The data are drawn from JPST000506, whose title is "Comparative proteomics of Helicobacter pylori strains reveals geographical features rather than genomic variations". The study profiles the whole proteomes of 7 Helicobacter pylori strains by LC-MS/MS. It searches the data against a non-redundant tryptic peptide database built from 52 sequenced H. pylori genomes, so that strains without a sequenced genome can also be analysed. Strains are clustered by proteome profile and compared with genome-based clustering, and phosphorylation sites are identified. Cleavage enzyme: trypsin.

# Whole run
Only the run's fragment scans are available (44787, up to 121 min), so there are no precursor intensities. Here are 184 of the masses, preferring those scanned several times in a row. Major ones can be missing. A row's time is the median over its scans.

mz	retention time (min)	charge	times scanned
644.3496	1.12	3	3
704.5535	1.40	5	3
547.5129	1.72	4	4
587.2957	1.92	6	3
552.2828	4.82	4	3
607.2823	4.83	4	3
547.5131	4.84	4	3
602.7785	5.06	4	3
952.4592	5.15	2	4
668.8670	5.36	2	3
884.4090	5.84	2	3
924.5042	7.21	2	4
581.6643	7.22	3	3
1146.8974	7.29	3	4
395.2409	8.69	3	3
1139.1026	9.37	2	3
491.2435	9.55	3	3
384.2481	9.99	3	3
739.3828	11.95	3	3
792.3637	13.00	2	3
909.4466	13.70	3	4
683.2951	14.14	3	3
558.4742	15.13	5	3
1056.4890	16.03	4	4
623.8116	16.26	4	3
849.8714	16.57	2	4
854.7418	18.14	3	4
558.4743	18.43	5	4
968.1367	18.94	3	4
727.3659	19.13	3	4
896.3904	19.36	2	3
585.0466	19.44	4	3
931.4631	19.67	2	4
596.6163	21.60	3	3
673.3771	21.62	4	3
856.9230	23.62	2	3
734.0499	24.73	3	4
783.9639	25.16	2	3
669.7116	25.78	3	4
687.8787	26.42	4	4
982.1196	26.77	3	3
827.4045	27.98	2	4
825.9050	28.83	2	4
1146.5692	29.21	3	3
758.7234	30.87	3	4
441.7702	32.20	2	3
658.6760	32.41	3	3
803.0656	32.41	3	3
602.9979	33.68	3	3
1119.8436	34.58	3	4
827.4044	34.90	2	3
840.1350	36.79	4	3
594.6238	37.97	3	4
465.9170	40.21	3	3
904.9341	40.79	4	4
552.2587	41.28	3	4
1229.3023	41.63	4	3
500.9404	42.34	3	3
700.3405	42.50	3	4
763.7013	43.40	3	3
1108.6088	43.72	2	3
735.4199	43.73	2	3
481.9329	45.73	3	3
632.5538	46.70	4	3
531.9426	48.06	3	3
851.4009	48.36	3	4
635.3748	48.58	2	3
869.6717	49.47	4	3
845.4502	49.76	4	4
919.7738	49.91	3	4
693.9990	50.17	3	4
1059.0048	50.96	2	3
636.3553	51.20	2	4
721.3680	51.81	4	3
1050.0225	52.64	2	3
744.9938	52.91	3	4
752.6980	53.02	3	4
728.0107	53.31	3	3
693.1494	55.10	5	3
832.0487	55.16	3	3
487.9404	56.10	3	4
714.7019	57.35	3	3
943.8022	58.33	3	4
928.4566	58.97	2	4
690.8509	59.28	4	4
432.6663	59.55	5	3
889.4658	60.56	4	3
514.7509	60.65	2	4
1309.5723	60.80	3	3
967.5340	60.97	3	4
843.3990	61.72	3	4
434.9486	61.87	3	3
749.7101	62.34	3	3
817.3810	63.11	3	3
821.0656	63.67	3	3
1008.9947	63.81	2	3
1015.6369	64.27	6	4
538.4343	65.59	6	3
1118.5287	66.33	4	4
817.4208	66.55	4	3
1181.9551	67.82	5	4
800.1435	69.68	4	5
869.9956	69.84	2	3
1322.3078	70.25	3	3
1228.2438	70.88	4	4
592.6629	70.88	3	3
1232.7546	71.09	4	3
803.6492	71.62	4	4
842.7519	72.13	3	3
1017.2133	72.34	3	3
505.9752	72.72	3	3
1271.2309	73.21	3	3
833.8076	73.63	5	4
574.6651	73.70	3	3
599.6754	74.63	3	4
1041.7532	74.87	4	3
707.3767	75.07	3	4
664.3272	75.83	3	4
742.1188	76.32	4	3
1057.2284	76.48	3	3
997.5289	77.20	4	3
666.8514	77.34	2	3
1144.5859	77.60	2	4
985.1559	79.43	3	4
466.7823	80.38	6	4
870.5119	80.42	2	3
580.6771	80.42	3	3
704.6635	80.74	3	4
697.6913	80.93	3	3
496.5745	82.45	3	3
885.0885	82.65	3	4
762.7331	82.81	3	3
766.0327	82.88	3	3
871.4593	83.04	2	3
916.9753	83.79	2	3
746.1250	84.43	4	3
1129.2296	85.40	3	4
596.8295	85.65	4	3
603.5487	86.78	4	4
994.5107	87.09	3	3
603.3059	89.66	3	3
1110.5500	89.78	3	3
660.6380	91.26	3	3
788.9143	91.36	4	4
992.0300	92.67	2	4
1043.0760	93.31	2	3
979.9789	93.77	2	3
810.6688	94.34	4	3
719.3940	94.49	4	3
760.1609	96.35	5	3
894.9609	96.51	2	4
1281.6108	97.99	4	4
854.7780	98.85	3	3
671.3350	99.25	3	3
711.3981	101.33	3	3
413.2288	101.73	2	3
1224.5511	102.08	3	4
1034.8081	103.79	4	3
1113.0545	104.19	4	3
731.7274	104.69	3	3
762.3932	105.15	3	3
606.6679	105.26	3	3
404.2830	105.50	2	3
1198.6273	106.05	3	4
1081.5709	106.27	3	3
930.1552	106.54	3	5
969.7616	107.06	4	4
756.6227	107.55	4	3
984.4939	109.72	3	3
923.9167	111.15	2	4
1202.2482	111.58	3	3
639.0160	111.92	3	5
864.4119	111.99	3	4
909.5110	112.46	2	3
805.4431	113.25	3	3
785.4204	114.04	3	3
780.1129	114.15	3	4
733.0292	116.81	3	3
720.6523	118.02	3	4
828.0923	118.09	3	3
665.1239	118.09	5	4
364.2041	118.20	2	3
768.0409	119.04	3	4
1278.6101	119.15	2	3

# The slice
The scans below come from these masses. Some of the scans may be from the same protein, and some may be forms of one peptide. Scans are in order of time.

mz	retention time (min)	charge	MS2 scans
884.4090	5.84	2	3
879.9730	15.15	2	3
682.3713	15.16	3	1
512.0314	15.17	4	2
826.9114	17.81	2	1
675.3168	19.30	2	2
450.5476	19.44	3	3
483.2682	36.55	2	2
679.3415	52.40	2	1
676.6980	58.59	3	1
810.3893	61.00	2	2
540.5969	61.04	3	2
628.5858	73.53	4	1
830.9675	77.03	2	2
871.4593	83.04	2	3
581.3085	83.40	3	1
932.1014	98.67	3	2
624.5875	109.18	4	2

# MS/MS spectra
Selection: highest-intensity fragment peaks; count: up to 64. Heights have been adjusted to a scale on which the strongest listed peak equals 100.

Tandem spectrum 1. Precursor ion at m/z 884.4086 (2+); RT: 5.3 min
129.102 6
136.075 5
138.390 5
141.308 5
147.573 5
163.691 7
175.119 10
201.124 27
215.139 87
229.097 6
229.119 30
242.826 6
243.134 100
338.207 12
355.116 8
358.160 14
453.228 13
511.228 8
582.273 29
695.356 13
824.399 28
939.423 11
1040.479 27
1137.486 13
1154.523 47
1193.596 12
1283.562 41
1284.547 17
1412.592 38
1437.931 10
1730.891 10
Putative IDs:
1) ELLEENTDEIEFMR | secure
From: Competence protein (AA973_05590, A0A024C9F8)
Labelled peaks: y1 (175.119); a2 (215.139); b2 (243.134); b3-H2O (338.207); internal DEI (358.160); y3 (453.228); y4 (582.273); y5 (695.356); y6 (824.399); y7 (939.423); y8 (1040.479); y9-NH3 (1137.486); y9 (1154.523); y10 (1283.562); y11 (1412.592)

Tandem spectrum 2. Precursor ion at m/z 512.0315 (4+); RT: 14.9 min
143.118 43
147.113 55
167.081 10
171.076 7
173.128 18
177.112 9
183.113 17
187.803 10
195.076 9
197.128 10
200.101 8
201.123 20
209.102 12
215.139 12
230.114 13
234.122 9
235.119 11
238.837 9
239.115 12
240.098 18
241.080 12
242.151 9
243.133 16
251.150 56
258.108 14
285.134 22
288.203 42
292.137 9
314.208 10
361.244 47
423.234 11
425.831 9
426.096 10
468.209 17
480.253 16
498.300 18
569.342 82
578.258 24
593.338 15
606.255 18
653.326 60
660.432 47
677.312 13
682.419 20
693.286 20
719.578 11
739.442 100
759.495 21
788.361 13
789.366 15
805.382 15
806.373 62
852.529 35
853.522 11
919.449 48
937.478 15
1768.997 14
Putative IDs:
1) QEIDHSLLEQLGIAHTLK | probable
From: ABC transporter ATP-binding protein (BB451_02745, A0AB73QHT4) (or a close relative)
Labelled peaks: y1 (147.113); internal SL-CO (173.128); internal SL-H2O (183.113); internal TL-H2O (197.128); internal SL (201.123); internal AH (209.102); internal TL (215.139); a2 (230.114); internal HT (239.115); b2-H2O (240.098); b2-NH3 (241.080); internal QL (242.151); internal EI (243.133); b2 (258.108); internal SLL (314.208); y3 (361.244); internal IAHT (423.234); b4-H2O (468.209); y4 (498.300); y5 (569.342); b5-NH3 (606.255); y6 (682.419); b6-NH3 (693.286); y7 (739.442); b7-H2O (805.382); b7-NH3 (806.373); y8 (852.529); b8-NH3 (919.449)

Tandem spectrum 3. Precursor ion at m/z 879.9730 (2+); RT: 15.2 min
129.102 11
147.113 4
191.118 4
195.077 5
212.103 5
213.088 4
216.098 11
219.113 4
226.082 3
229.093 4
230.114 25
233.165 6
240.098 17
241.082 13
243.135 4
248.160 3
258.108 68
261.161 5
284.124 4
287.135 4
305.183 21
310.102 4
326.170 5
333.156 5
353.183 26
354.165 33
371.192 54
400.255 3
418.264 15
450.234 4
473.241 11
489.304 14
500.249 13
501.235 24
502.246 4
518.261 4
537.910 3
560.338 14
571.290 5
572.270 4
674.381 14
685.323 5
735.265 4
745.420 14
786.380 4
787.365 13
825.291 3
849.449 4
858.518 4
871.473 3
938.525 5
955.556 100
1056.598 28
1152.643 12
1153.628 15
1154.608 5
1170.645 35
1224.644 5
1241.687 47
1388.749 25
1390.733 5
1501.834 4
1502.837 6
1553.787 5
Putative IDs:
1) QELFANTPLANAALGTK | secure
From: Non-peptidase homolog YmxG (ymxG, O25371)
Labelled peaks: y1-H2O (129.102); y1 (147.113); internal FA-CO (191.118); internal NT (216.098); internal FA (219.113); a2 (230.114); internal LF-CO (233.165); b2-H2O (240.098); b2-NH3 (241.082); internal EL (243.135); y2 (248.160); b2 (258.108); internal LF (261.161); internal ANT (287.135); y3 (305.183); internal FAN (333.156); b3-H2O (353.183); b3-NH3 (354.165); b3 (371.192); y4-H2O (400.255); y4 (418.264); y5 (489.304); b4-H2O (500.249); b4-NH3 (501.235); b4 (518.261); y6 (560.338); b5-H2O (571.290); b5-NH3 (572.270); y7 (674.381); b6-H2O (685.323); y8 (745.420); b7-H2O (786.380); b7-NH3 (787.365); y10-NH3 (938.525); y10 (955.556); y11 (1056.598); y12-H2O (1152.643); y12-NH3 (1153.628); y12 (1170.645); y13-NH3 (1224.644); y13 (1241.687); y14 (1388.749); y15 (1501.834); y15 M+1 (1502.837)

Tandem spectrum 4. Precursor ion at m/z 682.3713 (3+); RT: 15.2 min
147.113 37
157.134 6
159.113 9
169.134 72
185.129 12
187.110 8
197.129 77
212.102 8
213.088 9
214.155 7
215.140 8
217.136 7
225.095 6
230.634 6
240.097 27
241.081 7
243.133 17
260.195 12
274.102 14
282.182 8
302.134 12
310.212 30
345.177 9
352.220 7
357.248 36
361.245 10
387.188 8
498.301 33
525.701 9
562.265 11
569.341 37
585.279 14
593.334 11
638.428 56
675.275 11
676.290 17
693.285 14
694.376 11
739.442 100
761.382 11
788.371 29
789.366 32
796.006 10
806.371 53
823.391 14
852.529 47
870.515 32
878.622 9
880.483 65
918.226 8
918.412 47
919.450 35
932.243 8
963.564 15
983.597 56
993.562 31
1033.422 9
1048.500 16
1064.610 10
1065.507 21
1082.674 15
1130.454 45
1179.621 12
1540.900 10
The same neutral mass as scan 2, at another charge and at about the same time. Recurring here: that scan's y1, y3, y4, y5, y7 and y8.
Putative IDs:
1) QEIDHSLLEQLGIAHTLK | secure
From: ABC transporter ATP-binding protein (BB451_02745, A0AB73QHT4) (or a close relative)
Labelled peaks: y1 (147.113); b2-H2O (240.097); b2-NH3 (241.081); y2 (260.195); y3 (361.245); y4 (498.301); y5 (569.341); b6-NH3 (693.285); y7 (739.442); b7-NH3 (806.371); b7 (823.391); y8 (852.529); b8-NH3 (919.450); y9-NH3 (963.564); b9-NH3 (1048.500); b9 (1065.507)

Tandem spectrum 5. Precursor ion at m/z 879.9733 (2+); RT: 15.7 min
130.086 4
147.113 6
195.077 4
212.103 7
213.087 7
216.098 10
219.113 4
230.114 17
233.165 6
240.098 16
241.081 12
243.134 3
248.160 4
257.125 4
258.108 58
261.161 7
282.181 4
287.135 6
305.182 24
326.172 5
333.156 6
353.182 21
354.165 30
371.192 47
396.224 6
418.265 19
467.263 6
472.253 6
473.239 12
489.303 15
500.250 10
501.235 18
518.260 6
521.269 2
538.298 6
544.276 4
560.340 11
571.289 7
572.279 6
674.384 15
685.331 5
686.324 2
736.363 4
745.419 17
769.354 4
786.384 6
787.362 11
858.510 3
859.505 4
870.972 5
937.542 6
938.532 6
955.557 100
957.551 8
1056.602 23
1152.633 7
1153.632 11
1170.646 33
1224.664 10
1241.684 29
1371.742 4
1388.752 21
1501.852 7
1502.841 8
The same precursor as scan 3. Shared peaks include that scan's y6, y7, y8, y10, y11, y12, y13 and y14.
Putative IDs:
1) QELFANTPLANAALGTK | secure
From: Non-peptidase homolog YmxG (ymxG, O25371)
Labelled peaks: y1-NH3 (130.086); y1 (147.113); internal NT (216.098); internal FA (219.113); a2 (230.114); internal LF-CO (233.165); b2-H2O (240.098); b2-NH3 (241.081); internal EL (243.134); y2 (248.160); internal ANA (257.125); b2 (258.108); internal LF (261.161); internal PLA (282.181); internal ANT (287.135); y3 (305.182); internal FAN (333.156); b3-H2O (353.182); b3-NH3 (354.165); b3 (371.192); internal PLAN (396.224); y4 (418.265); internal PLANA (467.263); y5 (489.303); b4-H2O (500.250); b4-NH3 (501.235); b4 (518.260); internal PLANAA (538.298); y6 (560.340); b5-H2O (571.289); y7 (674.384); b6-H2O (685.331); y8 (745.419); b7-H2O (786.384); b7-NH3 (787.362); y9 (858.510); precursor-H2O++ (870.972); y10-H2O (937.542); y10-NH3 (938.532); y10 (955.557); y11 (1056.602); y12-H2O (1152.633); y12 (1170.646); y13-NH3 (1224.664); y13 (1241.684); y14 (1388.752)

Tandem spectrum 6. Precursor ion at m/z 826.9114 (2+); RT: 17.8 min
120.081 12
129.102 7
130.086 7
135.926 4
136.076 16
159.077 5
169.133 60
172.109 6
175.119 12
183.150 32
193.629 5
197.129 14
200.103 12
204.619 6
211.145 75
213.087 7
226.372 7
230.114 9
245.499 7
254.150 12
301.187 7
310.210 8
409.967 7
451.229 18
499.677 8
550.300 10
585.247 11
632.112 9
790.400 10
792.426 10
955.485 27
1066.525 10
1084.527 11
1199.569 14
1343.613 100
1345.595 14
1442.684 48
Putative IDs:
1) LPVGSDEYELVFER | secure
From: Competence protein (AA973_05590, A0A024C9F8)
Labelled peaks: Imm-F (120.081); Imm-Y (136.076); internal PV-CO (169.133); y1 (175.119); a2 (183.150); internal PV (197.129); b2 (211.145); internal PVG (254.150); b3 (310.210); y3 (451.229); y4 (550.300); y6 (792.426); y7 (955.485); y8-H2O (1066.525); y8 (1084.527); y9 (1199.569); y11 (1343.613); y12 (1442.684)

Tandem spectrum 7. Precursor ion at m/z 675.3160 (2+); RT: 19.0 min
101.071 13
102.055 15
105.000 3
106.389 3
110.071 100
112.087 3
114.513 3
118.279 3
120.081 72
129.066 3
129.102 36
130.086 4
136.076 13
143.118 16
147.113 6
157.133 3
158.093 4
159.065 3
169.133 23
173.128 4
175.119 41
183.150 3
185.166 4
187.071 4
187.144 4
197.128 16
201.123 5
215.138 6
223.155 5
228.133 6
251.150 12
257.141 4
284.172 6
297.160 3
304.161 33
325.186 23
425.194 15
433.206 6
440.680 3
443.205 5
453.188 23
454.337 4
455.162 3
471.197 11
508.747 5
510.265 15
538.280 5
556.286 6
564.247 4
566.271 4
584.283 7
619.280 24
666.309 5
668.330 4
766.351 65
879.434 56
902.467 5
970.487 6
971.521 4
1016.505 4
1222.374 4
Putative IDs:
1) EGFHLFWEER | secure
From: Competence protein (AA973_05590, A0A024C9F8)
Labelled peaks: a1 (102.055); Imm-H (110.071); Imm-R-NH3 (112.087); Imm-F (120.081); y1-NH3 (158.093); y1 (175.119); b2 (187.071); internal HL-CO (223.155); internal HL (251.150); y2 (304.161); y3 (433.206); a4 (443.205); b4-H2O (453.188); b4 (471.197); y7++ (508.747); a5 (556.286); b5-H2O (566.271); b5 (584.283); y4 (619.280); precursor-H2O++ (666.309); y5 (766.351); y6 (879.434)

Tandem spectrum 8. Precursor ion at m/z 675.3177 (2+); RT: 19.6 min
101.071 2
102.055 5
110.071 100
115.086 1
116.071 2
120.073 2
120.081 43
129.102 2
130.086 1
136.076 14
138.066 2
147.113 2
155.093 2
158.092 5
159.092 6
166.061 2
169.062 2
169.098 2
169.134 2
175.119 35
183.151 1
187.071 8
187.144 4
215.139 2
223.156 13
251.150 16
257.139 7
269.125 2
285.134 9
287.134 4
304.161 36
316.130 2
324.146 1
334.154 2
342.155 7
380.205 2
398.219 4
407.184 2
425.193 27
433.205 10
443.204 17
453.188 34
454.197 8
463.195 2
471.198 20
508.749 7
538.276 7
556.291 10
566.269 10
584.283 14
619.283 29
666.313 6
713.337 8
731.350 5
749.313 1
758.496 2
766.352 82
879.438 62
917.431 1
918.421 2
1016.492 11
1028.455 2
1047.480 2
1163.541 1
The same precursor as scan 7. Shared peaks include that scan's b5, y1, y2, y3, y4, y5, y6 and y7++.
Putative IDs:
1) EGFHLFWEER | secure
From: Competence protein (AA973_05590, A0A024C9F8)
Labelled peaks: a1 (102.055); Imm-H (110.071); Imm-F (120.081); y1-NH3 (158.092); Imm-W (159.092); b2-H2O (169.062); y1 (175.119); b2 (187.071); internal HL-CO (223.156); internal HL (251.150); internal FH-CO (257.139); internal FH (285.134); y2-NH3 (287.134); y2 (304.161); b3-H2O (316.130); internal FW (334.154); internal GFH (342.155); internal FHL (398.219); y3 (433.205); a4 (443.204); b4-H2O (453.188); internal FWE (463.195); b4 (471.198); y7++ (508.749); a5 (556.291); b5-H2O (566.269); b5 (584.283); y4 (619.283); precursor-H2O++ (666.313); b6-H2O (713.337); b6 (731.350); y5 (766.352); y6 (879.438); b7 (917.431); y7 (1016.492); b8-H2O (1028.455)

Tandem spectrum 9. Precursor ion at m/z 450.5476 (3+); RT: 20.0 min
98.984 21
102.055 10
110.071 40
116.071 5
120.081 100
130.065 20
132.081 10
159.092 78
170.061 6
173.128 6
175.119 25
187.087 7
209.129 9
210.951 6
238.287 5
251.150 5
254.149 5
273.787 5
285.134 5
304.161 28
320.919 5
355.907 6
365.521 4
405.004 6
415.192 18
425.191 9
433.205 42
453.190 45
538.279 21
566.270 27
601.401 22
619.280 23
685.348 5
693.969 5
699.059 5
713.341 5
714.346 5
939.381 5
Same neutral mass as scan 8, at another charge and at about the same time. Recurring here: that scan's y1, y2, y3 and y4.
Putative IDs:
1) EGFHLFWEER | probable
From: Competence protein (AA973_05590, A0A024C9F8)
Labelled peaks: a1 (102.055); Imm-H (110.071); Imm-F (120.081); Imm-W (159.092); y1 (175.119); internal HL (251.150); internal FH (285.134); y2 (304.161); y3-H2O (415.192); y3 (433.205); b4-H2O (453.190); b5-H2O (566.270); y4 (619.280); b6-H2O (713.341)

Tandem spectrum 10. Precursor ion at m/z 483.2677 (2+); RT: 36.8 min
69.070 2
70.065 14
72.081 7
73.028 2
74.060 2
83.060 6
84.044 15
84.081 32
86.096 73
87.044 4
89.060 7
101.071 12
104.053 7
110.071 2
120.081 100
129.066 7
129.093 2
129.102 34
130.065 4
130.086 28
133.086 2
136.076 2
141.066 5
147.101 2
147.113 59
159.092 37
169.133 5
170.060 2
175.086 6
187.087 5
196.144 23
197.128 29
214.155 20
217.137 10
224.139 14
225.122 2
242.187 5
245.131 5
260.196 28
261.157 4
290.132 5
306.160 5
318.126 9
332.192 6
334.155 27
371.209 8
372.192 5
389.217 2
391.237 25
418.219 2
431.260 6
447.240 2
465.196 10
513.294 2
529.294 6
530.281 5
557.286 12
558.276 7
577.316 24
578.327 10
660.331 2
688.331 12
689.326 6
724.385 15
Putative IDs:
1) QLFWMIK | secure
From: Competence protein (AA973_05590, A0A024C9F8)
Labelled peaks: Imm-Q-NH3 (84.044); Imm-K-NH3 (84.081); Imm-L/I (86.096); a1 (101.071); Imm-M (104.053); Imm-F (120.081); y1-H2O (129.102); y1-NH3 (130.086); y1 (147.113); Imm-W (159.092); a2 (214.155); internal MI-CO (217.137); b2-H2O (224.139); b2-NH3 (225.122); y2-H2O (242.187); internal MI (245.131); y2 (260.196); internal LF (261.157); internal WM-CO (290.132); internal FW-CO (306.160); internal WM (318.126); internal FW (334.155); b3-H2O (371.209); b3-NH3 (372.192); b3 (389.217); y3 (391.237); internal LFW (447.240); internal FWM (465.196); b4-H2O (557.286); b4-NH3 (558.276); y4 (577.316); b5-H2O (688.331); y5 (724.385)

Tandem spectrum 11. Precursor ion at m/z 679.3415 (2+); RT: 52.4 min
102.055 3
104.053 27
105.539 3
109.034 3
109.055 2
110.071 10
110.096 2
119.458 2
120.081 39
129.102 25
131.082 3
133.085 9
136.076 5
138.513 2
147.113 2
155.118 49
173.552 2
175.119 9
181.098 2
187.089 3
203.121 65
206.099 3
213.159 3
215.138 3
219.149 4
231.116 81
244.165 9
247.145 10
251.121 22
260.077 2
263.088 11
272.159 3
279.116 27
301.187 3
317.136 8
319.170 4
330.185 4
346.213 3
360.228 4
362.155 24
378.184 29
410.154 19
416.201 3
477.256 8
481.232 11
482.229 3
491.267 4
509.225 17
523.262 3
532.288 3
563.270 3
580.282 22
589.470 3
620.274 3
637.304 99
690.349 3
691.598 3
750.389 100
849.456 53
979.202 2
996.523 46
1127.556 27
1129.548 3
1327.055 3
Putative IDs:
1) VMMFVLGGGFGSR | secure
From: Non-peptidase homolog YmxG (ymxG, O25371)
Labelled peaks: Imm-M (104.053); Imm-F (120.081); y1 (175.119); a2 (203.121); internal VL (213.159); internal FV-CO (219.149); b2 (231.116); internal FV (247.145); internal MF-CO (251.121); internal MM (263.088); internal MF (279.116); y3 (319.170); internal FVL (360.228); b3 (362.155); internal MFV (378.184); internal MMF (410.154); a4 (481.232); internal MFVL (491.267); b4 (509.225); y5 (523.262); y6 (580.282); y7-NH3 (620.274); y7 (637.304); y8 (750.389); y9 (849.456); y10 (996.523); y11 (1127.556)

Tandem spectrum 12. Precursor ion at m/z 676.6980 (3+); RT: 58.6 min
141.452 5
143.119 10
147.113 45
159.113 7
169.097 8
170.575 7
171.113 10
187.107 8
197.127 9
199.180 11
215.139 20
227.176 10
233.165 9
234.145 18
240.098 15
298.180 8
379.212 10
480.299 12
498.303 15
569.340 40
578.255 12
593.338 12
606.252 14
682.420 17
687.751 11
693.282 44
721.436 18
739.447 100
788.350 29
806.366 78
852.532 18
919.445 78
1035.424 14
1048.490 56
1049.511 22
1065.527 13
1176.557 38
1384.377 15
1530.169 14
Against scan 4, this peptide measures about 17.02 Da lighter. Recurring here: scan 4's y1, y4, y5, y7 and y8. Moved by the same mass: scan 4's b7 to 806.366, b9 to 1048.490.
Putative IDs:
1) [Gln->pyro-Glu]-QEIDHSLLEQLGIAHTLK | secure
From: ABC transporter ATP-binding protein (BB451_02745, A0AB73QHT4) (or a close relative)
Labelled peaks: internal LG-CO (143.119); y1 (147.113); internal LG (171.113); internal TL-H2O (197.127); internal LL-CO (199.180); internal TL (215.139); internal LL (227.176); y4-H2O (480.299); y4 (498.303); y5 (569.340); a5 (578.255); b5 (606.252); y6 (682.420); b6 (693.282); y7-H2O (721.436); y7 (739.447); b7-H2O (788.350); b7 (806.366); y8 (852.532); b8 (919.445); b9 (1048.490); b10 (1176.557)

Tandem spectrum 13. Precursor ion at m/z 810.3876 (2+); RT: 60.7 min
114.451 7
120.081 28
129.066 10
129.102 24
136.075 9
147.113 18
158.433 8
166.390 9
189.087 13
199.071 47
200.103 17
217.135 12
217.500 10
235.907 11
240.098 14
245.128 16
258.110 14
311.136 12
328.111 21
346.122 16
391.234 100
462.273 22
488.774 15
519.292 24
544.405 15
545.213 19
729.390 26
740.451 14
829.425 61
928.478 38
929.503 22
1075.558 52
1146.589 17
Putative IDs:
1) DTEQAFVYFGAPFK | secure
From: Non-peptidase homolog YmxG (ymxG, O25371)
Labelled peaks: Imm-F (120.081); internal GA (129.066); y1-H2O (129.102); Imm-Y (136.075); y1 (147.113); a2 (189.087); b2-H2O (199.071); internal QA (200.103); internal PF-CO (217.135); internal EQ-H2O (240.098); internal PF (245.128); internal EQ (258.110); internal YF (311.136); b3-H2O (328.111); b3 (346.122); y3 (391.234); y4 (462.273); y5 (519.292); b5 (545.213); y7 (829.425); y8 (928.478); y9 (1075.558); y10 (1146.589)

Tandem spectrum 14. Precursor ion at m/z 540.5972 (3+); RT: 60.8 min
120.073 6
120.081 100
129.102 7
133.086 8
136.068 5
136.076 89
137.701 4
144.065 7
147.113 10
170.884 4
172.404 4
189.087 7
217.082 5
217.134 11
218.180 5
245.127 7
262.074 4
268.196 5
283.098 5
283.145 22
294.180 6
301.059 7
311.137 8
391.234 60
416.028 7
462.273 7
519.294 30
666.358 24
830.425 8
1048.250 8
Same neutral mass as scan 13, in a different charge state and at about the same time. Recurring here: scan 13's y1, y3, y4 and y5.
Putative IDs:
1) DTEQAFVYFGAPFK | secure
From: Non-peptidase homolog YmxG (ymxG, O25371)
Labelled peaks: Imm-F (120.081); y1-H2O (129.102); Imm-Y (136.076); y1 (147.113); a2 (189.087); b2 (217.082); internal PF-CO (217.134); internal PF (245.127); internal YF-CO (283.145); y2 (294.180); internal YF (311.137); y3 (391.234); y4 (462.273); y5 (519.294); y6 (666.358)

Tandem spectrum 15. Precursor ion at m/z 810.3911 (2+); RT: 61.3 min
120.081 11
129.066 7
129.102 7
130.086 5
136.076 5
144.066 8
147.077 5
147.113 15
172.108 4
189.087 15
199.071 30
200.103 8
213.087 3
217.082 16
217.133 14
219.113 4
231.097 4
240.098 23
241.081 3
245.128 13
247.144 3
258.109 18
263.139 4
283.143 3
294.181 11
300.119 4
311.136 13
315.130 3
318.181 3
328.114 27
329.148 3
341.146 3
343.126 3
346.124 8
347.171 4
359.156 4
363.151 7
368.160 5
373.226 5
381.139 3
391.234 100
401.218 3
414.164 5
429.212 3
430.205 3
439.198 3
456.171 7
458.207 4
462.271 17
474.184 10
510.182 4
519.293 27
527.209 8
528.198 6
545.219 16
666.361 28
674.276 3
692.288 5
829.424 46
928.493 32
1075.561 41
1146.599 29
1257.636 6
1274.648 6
The same neutral mass as scan 14, at another charge and at about the same time. The peaks in common include scan 14's b2, y1, y2, y3, y4, y5 and y6.
Putative IDs:
1) DTEQAFVYFGAPFK | secure
From: Non-peptidase homolog YmxG (ymxG, O25371)
Labelled peaks: Imm-F (120.081); internal GA (129.066); y1-H2O (129.102); y1-NH3 (130.086); Imm-Y (136.076); y1 (147.113); internal QA-CO (172.108); a2 (189.087); b2-H2O (199.071); internal QA (200.103); internal TE-H2O (213.087); b2 (217.082); internal PF-CO (217.133); internal AF (219.113); internal TE (231.097); internal EQ-H2O (240.098); internal PF (245.128); internal FV (247.144); internal EQ (258.109); internal VY (263.139); y2 (294.181); internal EQA-H2O (311.136); internal AFV (318.181); b3-H2O (328.114); internal EQA (329.148); internal TEQ-H2O (341.146); b3 (346.124); internal QAF (347.171); internal TEQ (359.156); internal YFG (368.160); y3-H2O (373.226); y3 (391.234); internal YFGA (439.198); b4-H2O (456.171); y4 (462.271); b4 (474.184); y5 (519.293); b5-H2O (527.209); b5-NH3 (528.198); b5 (545.219); y6 (666.361); b6-H2O (674.276); b6 (692.288); y7 (829.424); y8 (928.493); y9 (1075.561); y10 (1146.599); y11-NH3 (1257.636); y11 (1274.648)

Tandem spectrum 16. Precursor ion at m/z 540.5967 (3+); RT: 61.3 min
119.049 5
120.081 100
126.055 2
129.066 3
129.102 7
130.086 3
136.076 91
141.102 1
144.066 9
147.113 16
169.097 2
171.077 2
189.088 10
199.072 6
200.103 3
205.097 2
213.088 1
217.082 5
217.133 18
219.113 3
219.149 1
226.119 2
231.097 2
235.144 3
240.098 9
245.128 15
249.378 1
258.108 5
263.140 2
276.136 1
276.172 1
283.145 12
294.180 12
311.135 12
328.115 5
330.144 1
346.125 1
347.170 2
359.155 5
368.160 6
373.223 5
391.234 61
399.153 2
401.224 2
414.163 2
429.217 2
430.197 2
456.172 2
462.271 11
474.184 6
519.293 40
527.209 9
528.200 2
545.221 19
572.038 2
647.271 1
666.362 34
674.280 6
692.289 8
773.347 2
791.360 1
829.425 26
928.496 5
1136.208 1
The same neutral mass as scan 15, at another charge and at about the same time. Shared peaks include that scan's y1, y2, y3, y4, y5, y6, y7 and y8.
Putative IDs:
1) DTEQAFVYFGAPFK | secure
From: Non-peptidase homolog YmxG (ymxG, O25371)
Labelled peaks: Imm-F (120.081); internal GA (129.066); y1-H2O (129.102); y1-NH3 (130.086); Imm-Y (136.076); internal AP-CO (141.102); y1 (147.113); internal AP (169.097); a2 (189.088); b2-H2O (199.072); internal QA (200.103); internal FG (205.097); internal TE-H2O (213.088); b2 (217.082); internal PF-CO (217.133); internal AF (219.113); internal GAP (226.119); internal TE (231.097); internal VY-CO (235.144); internal EQ-H2O (240.098); internal PF (245.128); internal EQ (258.108); internal VY (263.140); internal FGA (276.136); y2-H2O (276.172); y2 (294.180); b3-H2O (328.115); b3 (346.125); internal QAF (347.170); internal TEQ (359.155); internal YFG (368.160); y3-H2O (373.223); y3 (391.234); b4-H2O (456.172); y4 (462.271); b4 (474.184); y5 (519.293); b5-H2O (527.209); b5 (545.221); y6 (666.362); b6-H2O (674.280); b6 (692.289); b7-H2O (773.347); b7 (791.360); y7 (829.425); y8 (928.496)

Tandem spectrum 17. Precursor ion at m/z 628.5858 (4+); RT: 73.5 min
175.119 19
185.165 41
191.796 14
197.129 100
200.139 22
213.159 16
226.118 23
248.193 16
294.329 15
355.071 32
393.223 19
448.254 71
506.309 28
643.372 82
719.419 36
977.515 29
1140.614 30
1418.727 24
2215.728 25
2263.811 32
Putative IDs:
1) VPVIYEENHLLPM[Oxidation]GFIHLAFR | probable
From: Non-peptidase homolog YmxG (ymxG, O25371)
Labelled peaks: y1 (175.119); b2 (197.129); y3 (393.223); y4 (506.309); y5 (643.372)

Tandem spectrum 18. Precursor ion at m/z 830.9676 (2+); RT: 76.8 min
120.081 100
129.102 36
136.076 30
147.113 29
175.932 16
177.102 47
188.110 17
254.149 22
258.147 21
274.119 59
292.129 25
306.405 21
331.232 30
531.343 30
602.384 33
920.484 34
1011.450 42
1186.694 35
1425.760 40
Putative IDs:
1) GFSALENLQVASILAK | uncertain
2) GFSALENLQVASIIAK | uncertain
Mass alone cannot separate the I and L versions.
From: ABC transporter ATP-binding protein (BB451_02745, A0AB73QHT4)
Labelled peaks, assuming the first: Imm-F (120.081); y1-H2O (129.102); y1 (147.113); a2 (177.102); b3-H2O (274.119); b3 (292.129); y3 (331.232); y5 (531.343); y6 (602.384); b14-H2O (1425.760)

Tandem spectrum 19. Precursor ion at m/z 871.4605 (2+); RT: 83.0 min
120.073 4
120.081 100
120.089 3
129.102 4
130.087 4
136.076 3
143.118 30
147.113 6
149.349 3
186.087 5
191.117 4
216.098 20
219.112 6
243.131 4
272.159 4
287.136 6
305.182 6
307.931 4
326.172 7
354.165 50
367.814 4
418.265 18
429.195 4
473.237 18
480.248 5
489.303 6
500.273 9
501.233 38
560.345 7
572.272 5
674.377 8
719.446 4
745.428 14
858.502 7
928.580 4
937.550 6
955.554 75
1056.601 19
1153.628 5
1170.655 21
Relative to scan 3, this peptide measures about 17.02 Da lighter. Recurring here: that scan's y4, y5, y6, y7, y8, y10, y11 and y12. Moved by the same mass: that scan's b3 to 354.165, b4 to 501.233.
Putative IDs:
1) [Gln->pyro-Glu]-QELFANTPLANAALGTK | secure
From: Non-peptidase homolog YmxG (ymxG, O25371)
Labelled peaks: Imm-F (120.081); y1-H2O (129.102); y1-NH3 (130.087); y1 (147.113); internal AN (186.087); internal FA-CO (191.117); internal NT (216.098); internal FA (219.112); internal EL (243.131); internal LGT (272.159); internal ANT (287.136); y3 (305.182); a3 (326.172); b3 (354.165); y4 (418.265); a4 (473.237); y5 (489.303); b4 (501.233); y6 (560.345); b5 (572.272); y7 (674.377); y8 (745.428); y9 (858.502); y10-H2O (937.550); y10 (955.554); y11 (1056.601); y12-NH3 (1153.628); y12 (1170.655)

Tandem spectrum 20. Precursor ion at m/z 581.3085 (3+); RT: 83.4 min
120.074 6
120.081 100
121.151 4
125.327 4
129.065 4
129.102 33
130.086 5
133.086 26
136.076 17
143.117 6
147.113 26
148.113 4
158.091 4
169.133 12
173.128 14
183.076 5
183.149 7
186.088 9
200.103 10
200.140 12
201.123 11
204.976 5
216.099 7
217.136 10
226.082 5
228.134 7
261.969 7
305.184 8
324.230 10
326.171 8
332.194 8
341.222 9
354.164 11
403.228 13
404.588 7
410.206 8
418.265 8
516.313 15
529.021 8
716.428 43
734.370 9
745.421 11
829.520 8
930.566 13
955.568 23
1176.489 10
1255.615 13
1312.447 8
Same neutral mass as scan 19, in a different charge state and at about the same time. The peaks in common include scan 19's b3, y1, y3, y4, y8 and y10.
Putative IDs:
1) [Gln->pyro-Glu]-QELFANTPLANAALGTK | probable
From: Non-peptidase homolog YmxG (ymxG, O25371)
Labelled peaks: Imm-F (120.081); y1-H2O (129.102); y1-NH3 (130.086); y1 (147.113); y4-NH3++ (201.123); y3 (305.184); a3 (326.171); internal LFA (332.194); b3 (354.164); y4 (418.265); y8 (745.421); y10 (955.568)

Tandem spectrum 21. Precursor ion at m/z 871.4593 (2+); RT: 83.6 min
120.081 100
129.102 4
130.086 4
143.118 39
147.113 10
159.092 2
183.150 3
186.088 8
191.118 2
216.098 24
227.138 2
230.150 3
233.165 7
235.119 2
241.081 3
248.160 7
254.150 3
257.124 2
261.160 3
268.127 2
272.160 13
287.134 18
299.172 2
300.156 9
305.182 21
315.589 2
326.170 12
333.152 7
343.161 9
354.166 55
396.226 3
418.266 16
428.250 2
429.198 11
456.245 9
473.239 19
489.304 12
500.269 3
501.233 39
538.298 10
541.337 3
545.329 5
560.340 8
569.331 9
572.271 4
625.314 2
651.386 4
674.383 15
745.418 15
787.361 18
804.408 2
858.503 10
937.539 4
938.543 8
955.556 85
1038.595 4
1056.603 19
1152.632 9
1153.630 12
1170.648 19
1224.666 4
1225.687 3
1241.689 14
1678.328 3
Same neutral mass as scan 20, in a different charge state and at about the same time. Shared peaks include that scan's b3, y1, y3, y4, y8 and y10.
Putative IDs:
1) [Gln->pyro-Glu]-QELFANTPLANAALGTK | secure
From: Non-peptidase homolog YmxG (ymxG, O25371)
Labelled peaks: Imm-F (120.081); y1-H2O (129.102); y1-NH3 (130.086); y1 (147.113); internal AN (186.088); internal NT (216.098); y2-H2O (230.150); internal LF-CO (233.165); b2 (241.081); y2 (248.160); internal LGT-H2O (254.150); internal ANA (257.124); internal LF (261.160); internal LGT (272.160); internal ANT (287.134); internal LAN (299.172); y3 (305.182); a3 (326.170); b3 (354.166); internal PLAN (396.226); y4 (418.266); a4 (473.239); y5 (489.304); b4 (501.233); internal PLANAA (538.298); y6 (560.340); b5 (572.271); y7 (674.383); y8 (745.418); b7 (787.361); y9 (858.503); y10-H2O (937.539); y10 (955.556); y11-H2O (1038.595); y11 (1056.603); y12-H2O (1152.632); y12-NH3 (1153.630); y12 (1170.648); y13-NH3 (1224.666); y13 (1241.689)

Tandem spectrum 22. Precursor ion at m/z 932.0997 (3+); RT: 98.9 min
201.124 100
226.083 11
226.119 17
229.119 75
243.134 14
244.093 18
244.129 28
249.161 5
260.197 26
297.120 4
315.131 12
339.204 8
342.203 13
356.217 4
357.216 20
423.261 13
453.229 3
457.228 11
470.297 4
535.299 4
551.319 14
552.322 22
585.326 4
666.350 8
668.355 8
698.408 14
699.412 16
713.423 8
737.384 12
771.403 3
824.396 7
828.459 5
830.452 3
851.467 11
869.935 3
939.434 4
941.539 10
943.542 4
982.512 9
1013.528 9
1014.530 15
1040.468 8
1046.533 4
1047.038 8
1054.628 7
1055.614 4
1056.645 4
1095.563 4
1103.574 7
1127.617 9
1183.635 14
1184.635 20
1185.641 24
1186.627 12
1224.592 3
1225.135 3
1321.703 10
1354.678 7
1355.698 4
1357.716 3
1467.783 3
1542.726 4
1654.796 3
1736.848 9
Against scan 1, the neutral mass is about 1026.47 Da heavier. Recurring here: scan 1's y3, y6, y7 and y8.
Putative IDs:
1) ENAIDEQARELLEENTDEIEFMR | probable
From: Competence protein (AA973_05590, A0A024C9F8)
Labelled peaks: b2-H2O (226.083); b2 (244.093); b3-H2O (297.120); b3 (315.131); y3 (453.229); y6 (824.396); y7 (939.434); y8 (1040.468)

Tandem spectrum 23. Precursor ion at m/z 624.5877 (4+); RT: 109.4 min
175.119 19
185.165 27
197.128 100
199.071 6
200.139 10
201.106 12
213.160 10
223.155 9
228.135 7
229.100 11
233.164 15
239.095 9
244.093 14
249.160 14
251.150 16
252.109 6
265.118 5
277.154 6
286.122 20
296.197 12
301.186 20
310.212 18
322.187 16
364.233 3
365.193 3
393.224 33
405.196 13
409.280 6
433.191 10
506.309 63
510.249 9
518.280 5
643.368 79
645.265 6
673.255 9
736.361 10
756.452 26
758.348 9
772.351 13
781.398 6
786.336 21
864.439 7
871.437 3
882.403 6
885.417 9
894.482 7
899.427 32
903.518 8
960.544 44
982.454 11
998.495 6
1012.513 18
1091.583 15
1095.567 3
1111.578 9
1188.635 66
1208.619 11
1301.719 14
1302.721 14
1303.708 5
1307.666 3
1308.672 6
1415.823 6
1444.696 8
Relative to scan 17, the neutral mass is about 15.99 Da lighter. Recurring here: scan 17's b2, y1, y3, y4 and y5.
Putative IDs:
1) VPVIYEENHLLPMGFIHLAFR | secure
From: Non-peptidase homolog YmxG (ymxG, O25371)
Labelled peaks: y1 (175.119); internal VI-CO (185.165); b2 (197.128); internal PM-CO (201.106); internal VI (213.160); internal HL-CO (223.155); internal PM (229.100); internal EN (244.093); internal IY-CO (249.160); internal HL (251.150); internal NH (252.109); internal IY (277.154); internal PMG (286.122); b3 (296.197); internal PVI (310.212); y2 (322.187); internal HLL (364.233); internal NHL (365.193); y3 (393.224); b4 (409.280); internal PMGF (433.191); y4 (506.309); y5 (643.368); y6 (756.452); y7 (903.518); y8 (960.544); y9 (1091.583); y10 (1188.635); y11 (1301.719); y11 M+1 (1302.721)

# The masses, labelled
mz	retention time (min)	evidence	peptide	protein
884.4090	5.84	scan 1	ELLEENTDEIEFMR	Competence protein (A0A024C9F8)
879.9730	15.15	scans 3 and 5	QELFANTPLANAALGTK	ymxG
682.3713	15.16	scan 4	QEIDHSLLEQLGIAHTLK	ABC transporter ATP-binding protein (A0AB73QHT4) (or a close relative)
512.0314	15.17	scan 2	QEIDHSLLEQLGIAHTLK	ABC transporter ATP-binding protein (A0AB73QHT4) (or a close relative)
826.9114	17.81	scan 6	LPVGSDEYELVFER	Competence protein (A0A024C9F8)
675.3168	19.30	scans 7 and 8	EGFHLFWEER	Competence protein (A0A024C9F8)
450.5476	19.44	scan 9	EGFHLFWEER	Competence protein (A0A024C9F8)
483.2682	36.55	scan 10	QLFWMIK	Competence protein (A0A024C9F8)
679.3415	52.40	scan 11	VMMFVLGGGFGSR	ymxG
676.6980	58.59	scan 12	[Gln->pyro-Glu]-QEIDHSLLEQLGIAHTLK	ABC transporter ATP-binding protein (A0AB73QHT4) (or a close relative)
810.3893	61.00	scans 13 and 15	DTEQAFVYFGAPFK	ymxG
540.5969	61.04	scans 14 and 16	DTEQAFVYFGAPFK	ymxG
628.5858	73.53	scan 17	VPVIYEENHLLPM[Oxidation]GFIHLAFR	ymxG
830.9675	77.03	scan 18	GFSALENLQVASILAK (I or L uncertain)	ABC transporter ATP-binding protein (A0AB73QHT4)
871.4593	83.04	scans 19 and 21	[Gln->pyro-Glu]-QELFANTPLANAALGTK	ymxG
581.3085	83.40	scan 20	[Gln->pyro-Glu]-QELFANTPLANAALGTK	ymxG
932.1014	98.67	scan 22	ENAIDEQARELLEENTDEIEFMR	Competence protein (A0A024C9F8)
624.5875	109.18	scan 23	VPVIYEENHLLPMGFIHLAFR	ymxG

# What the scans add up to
- Scans 1, 6, 7, 8, 9, 10 and 22: 5 peptides of Competence protein (AA973_05590, A0A024C9F8). These scans cover residues 49-71, 76-82, 89-98 and 158-171 of its 183 residues.
- Scans 2, 4, 12 and 18: 2 peptides of ABC transporter ATP-binding protein (BB451_02745, A0AB73QHT4). These scans cover residues 93-126 of its 213 residues. 1 of the peptides could also come from a close relative.
- Scans 3, 5, 11, 13, 14, 15, 16, 17, 19, 20, 21 and 23: 4 peptides of Non-peptidase homolog YmxG (ymxG, O25371). These scans cover residues 31-51, 164-180, 253-266 and 279-291 of its 432 residues.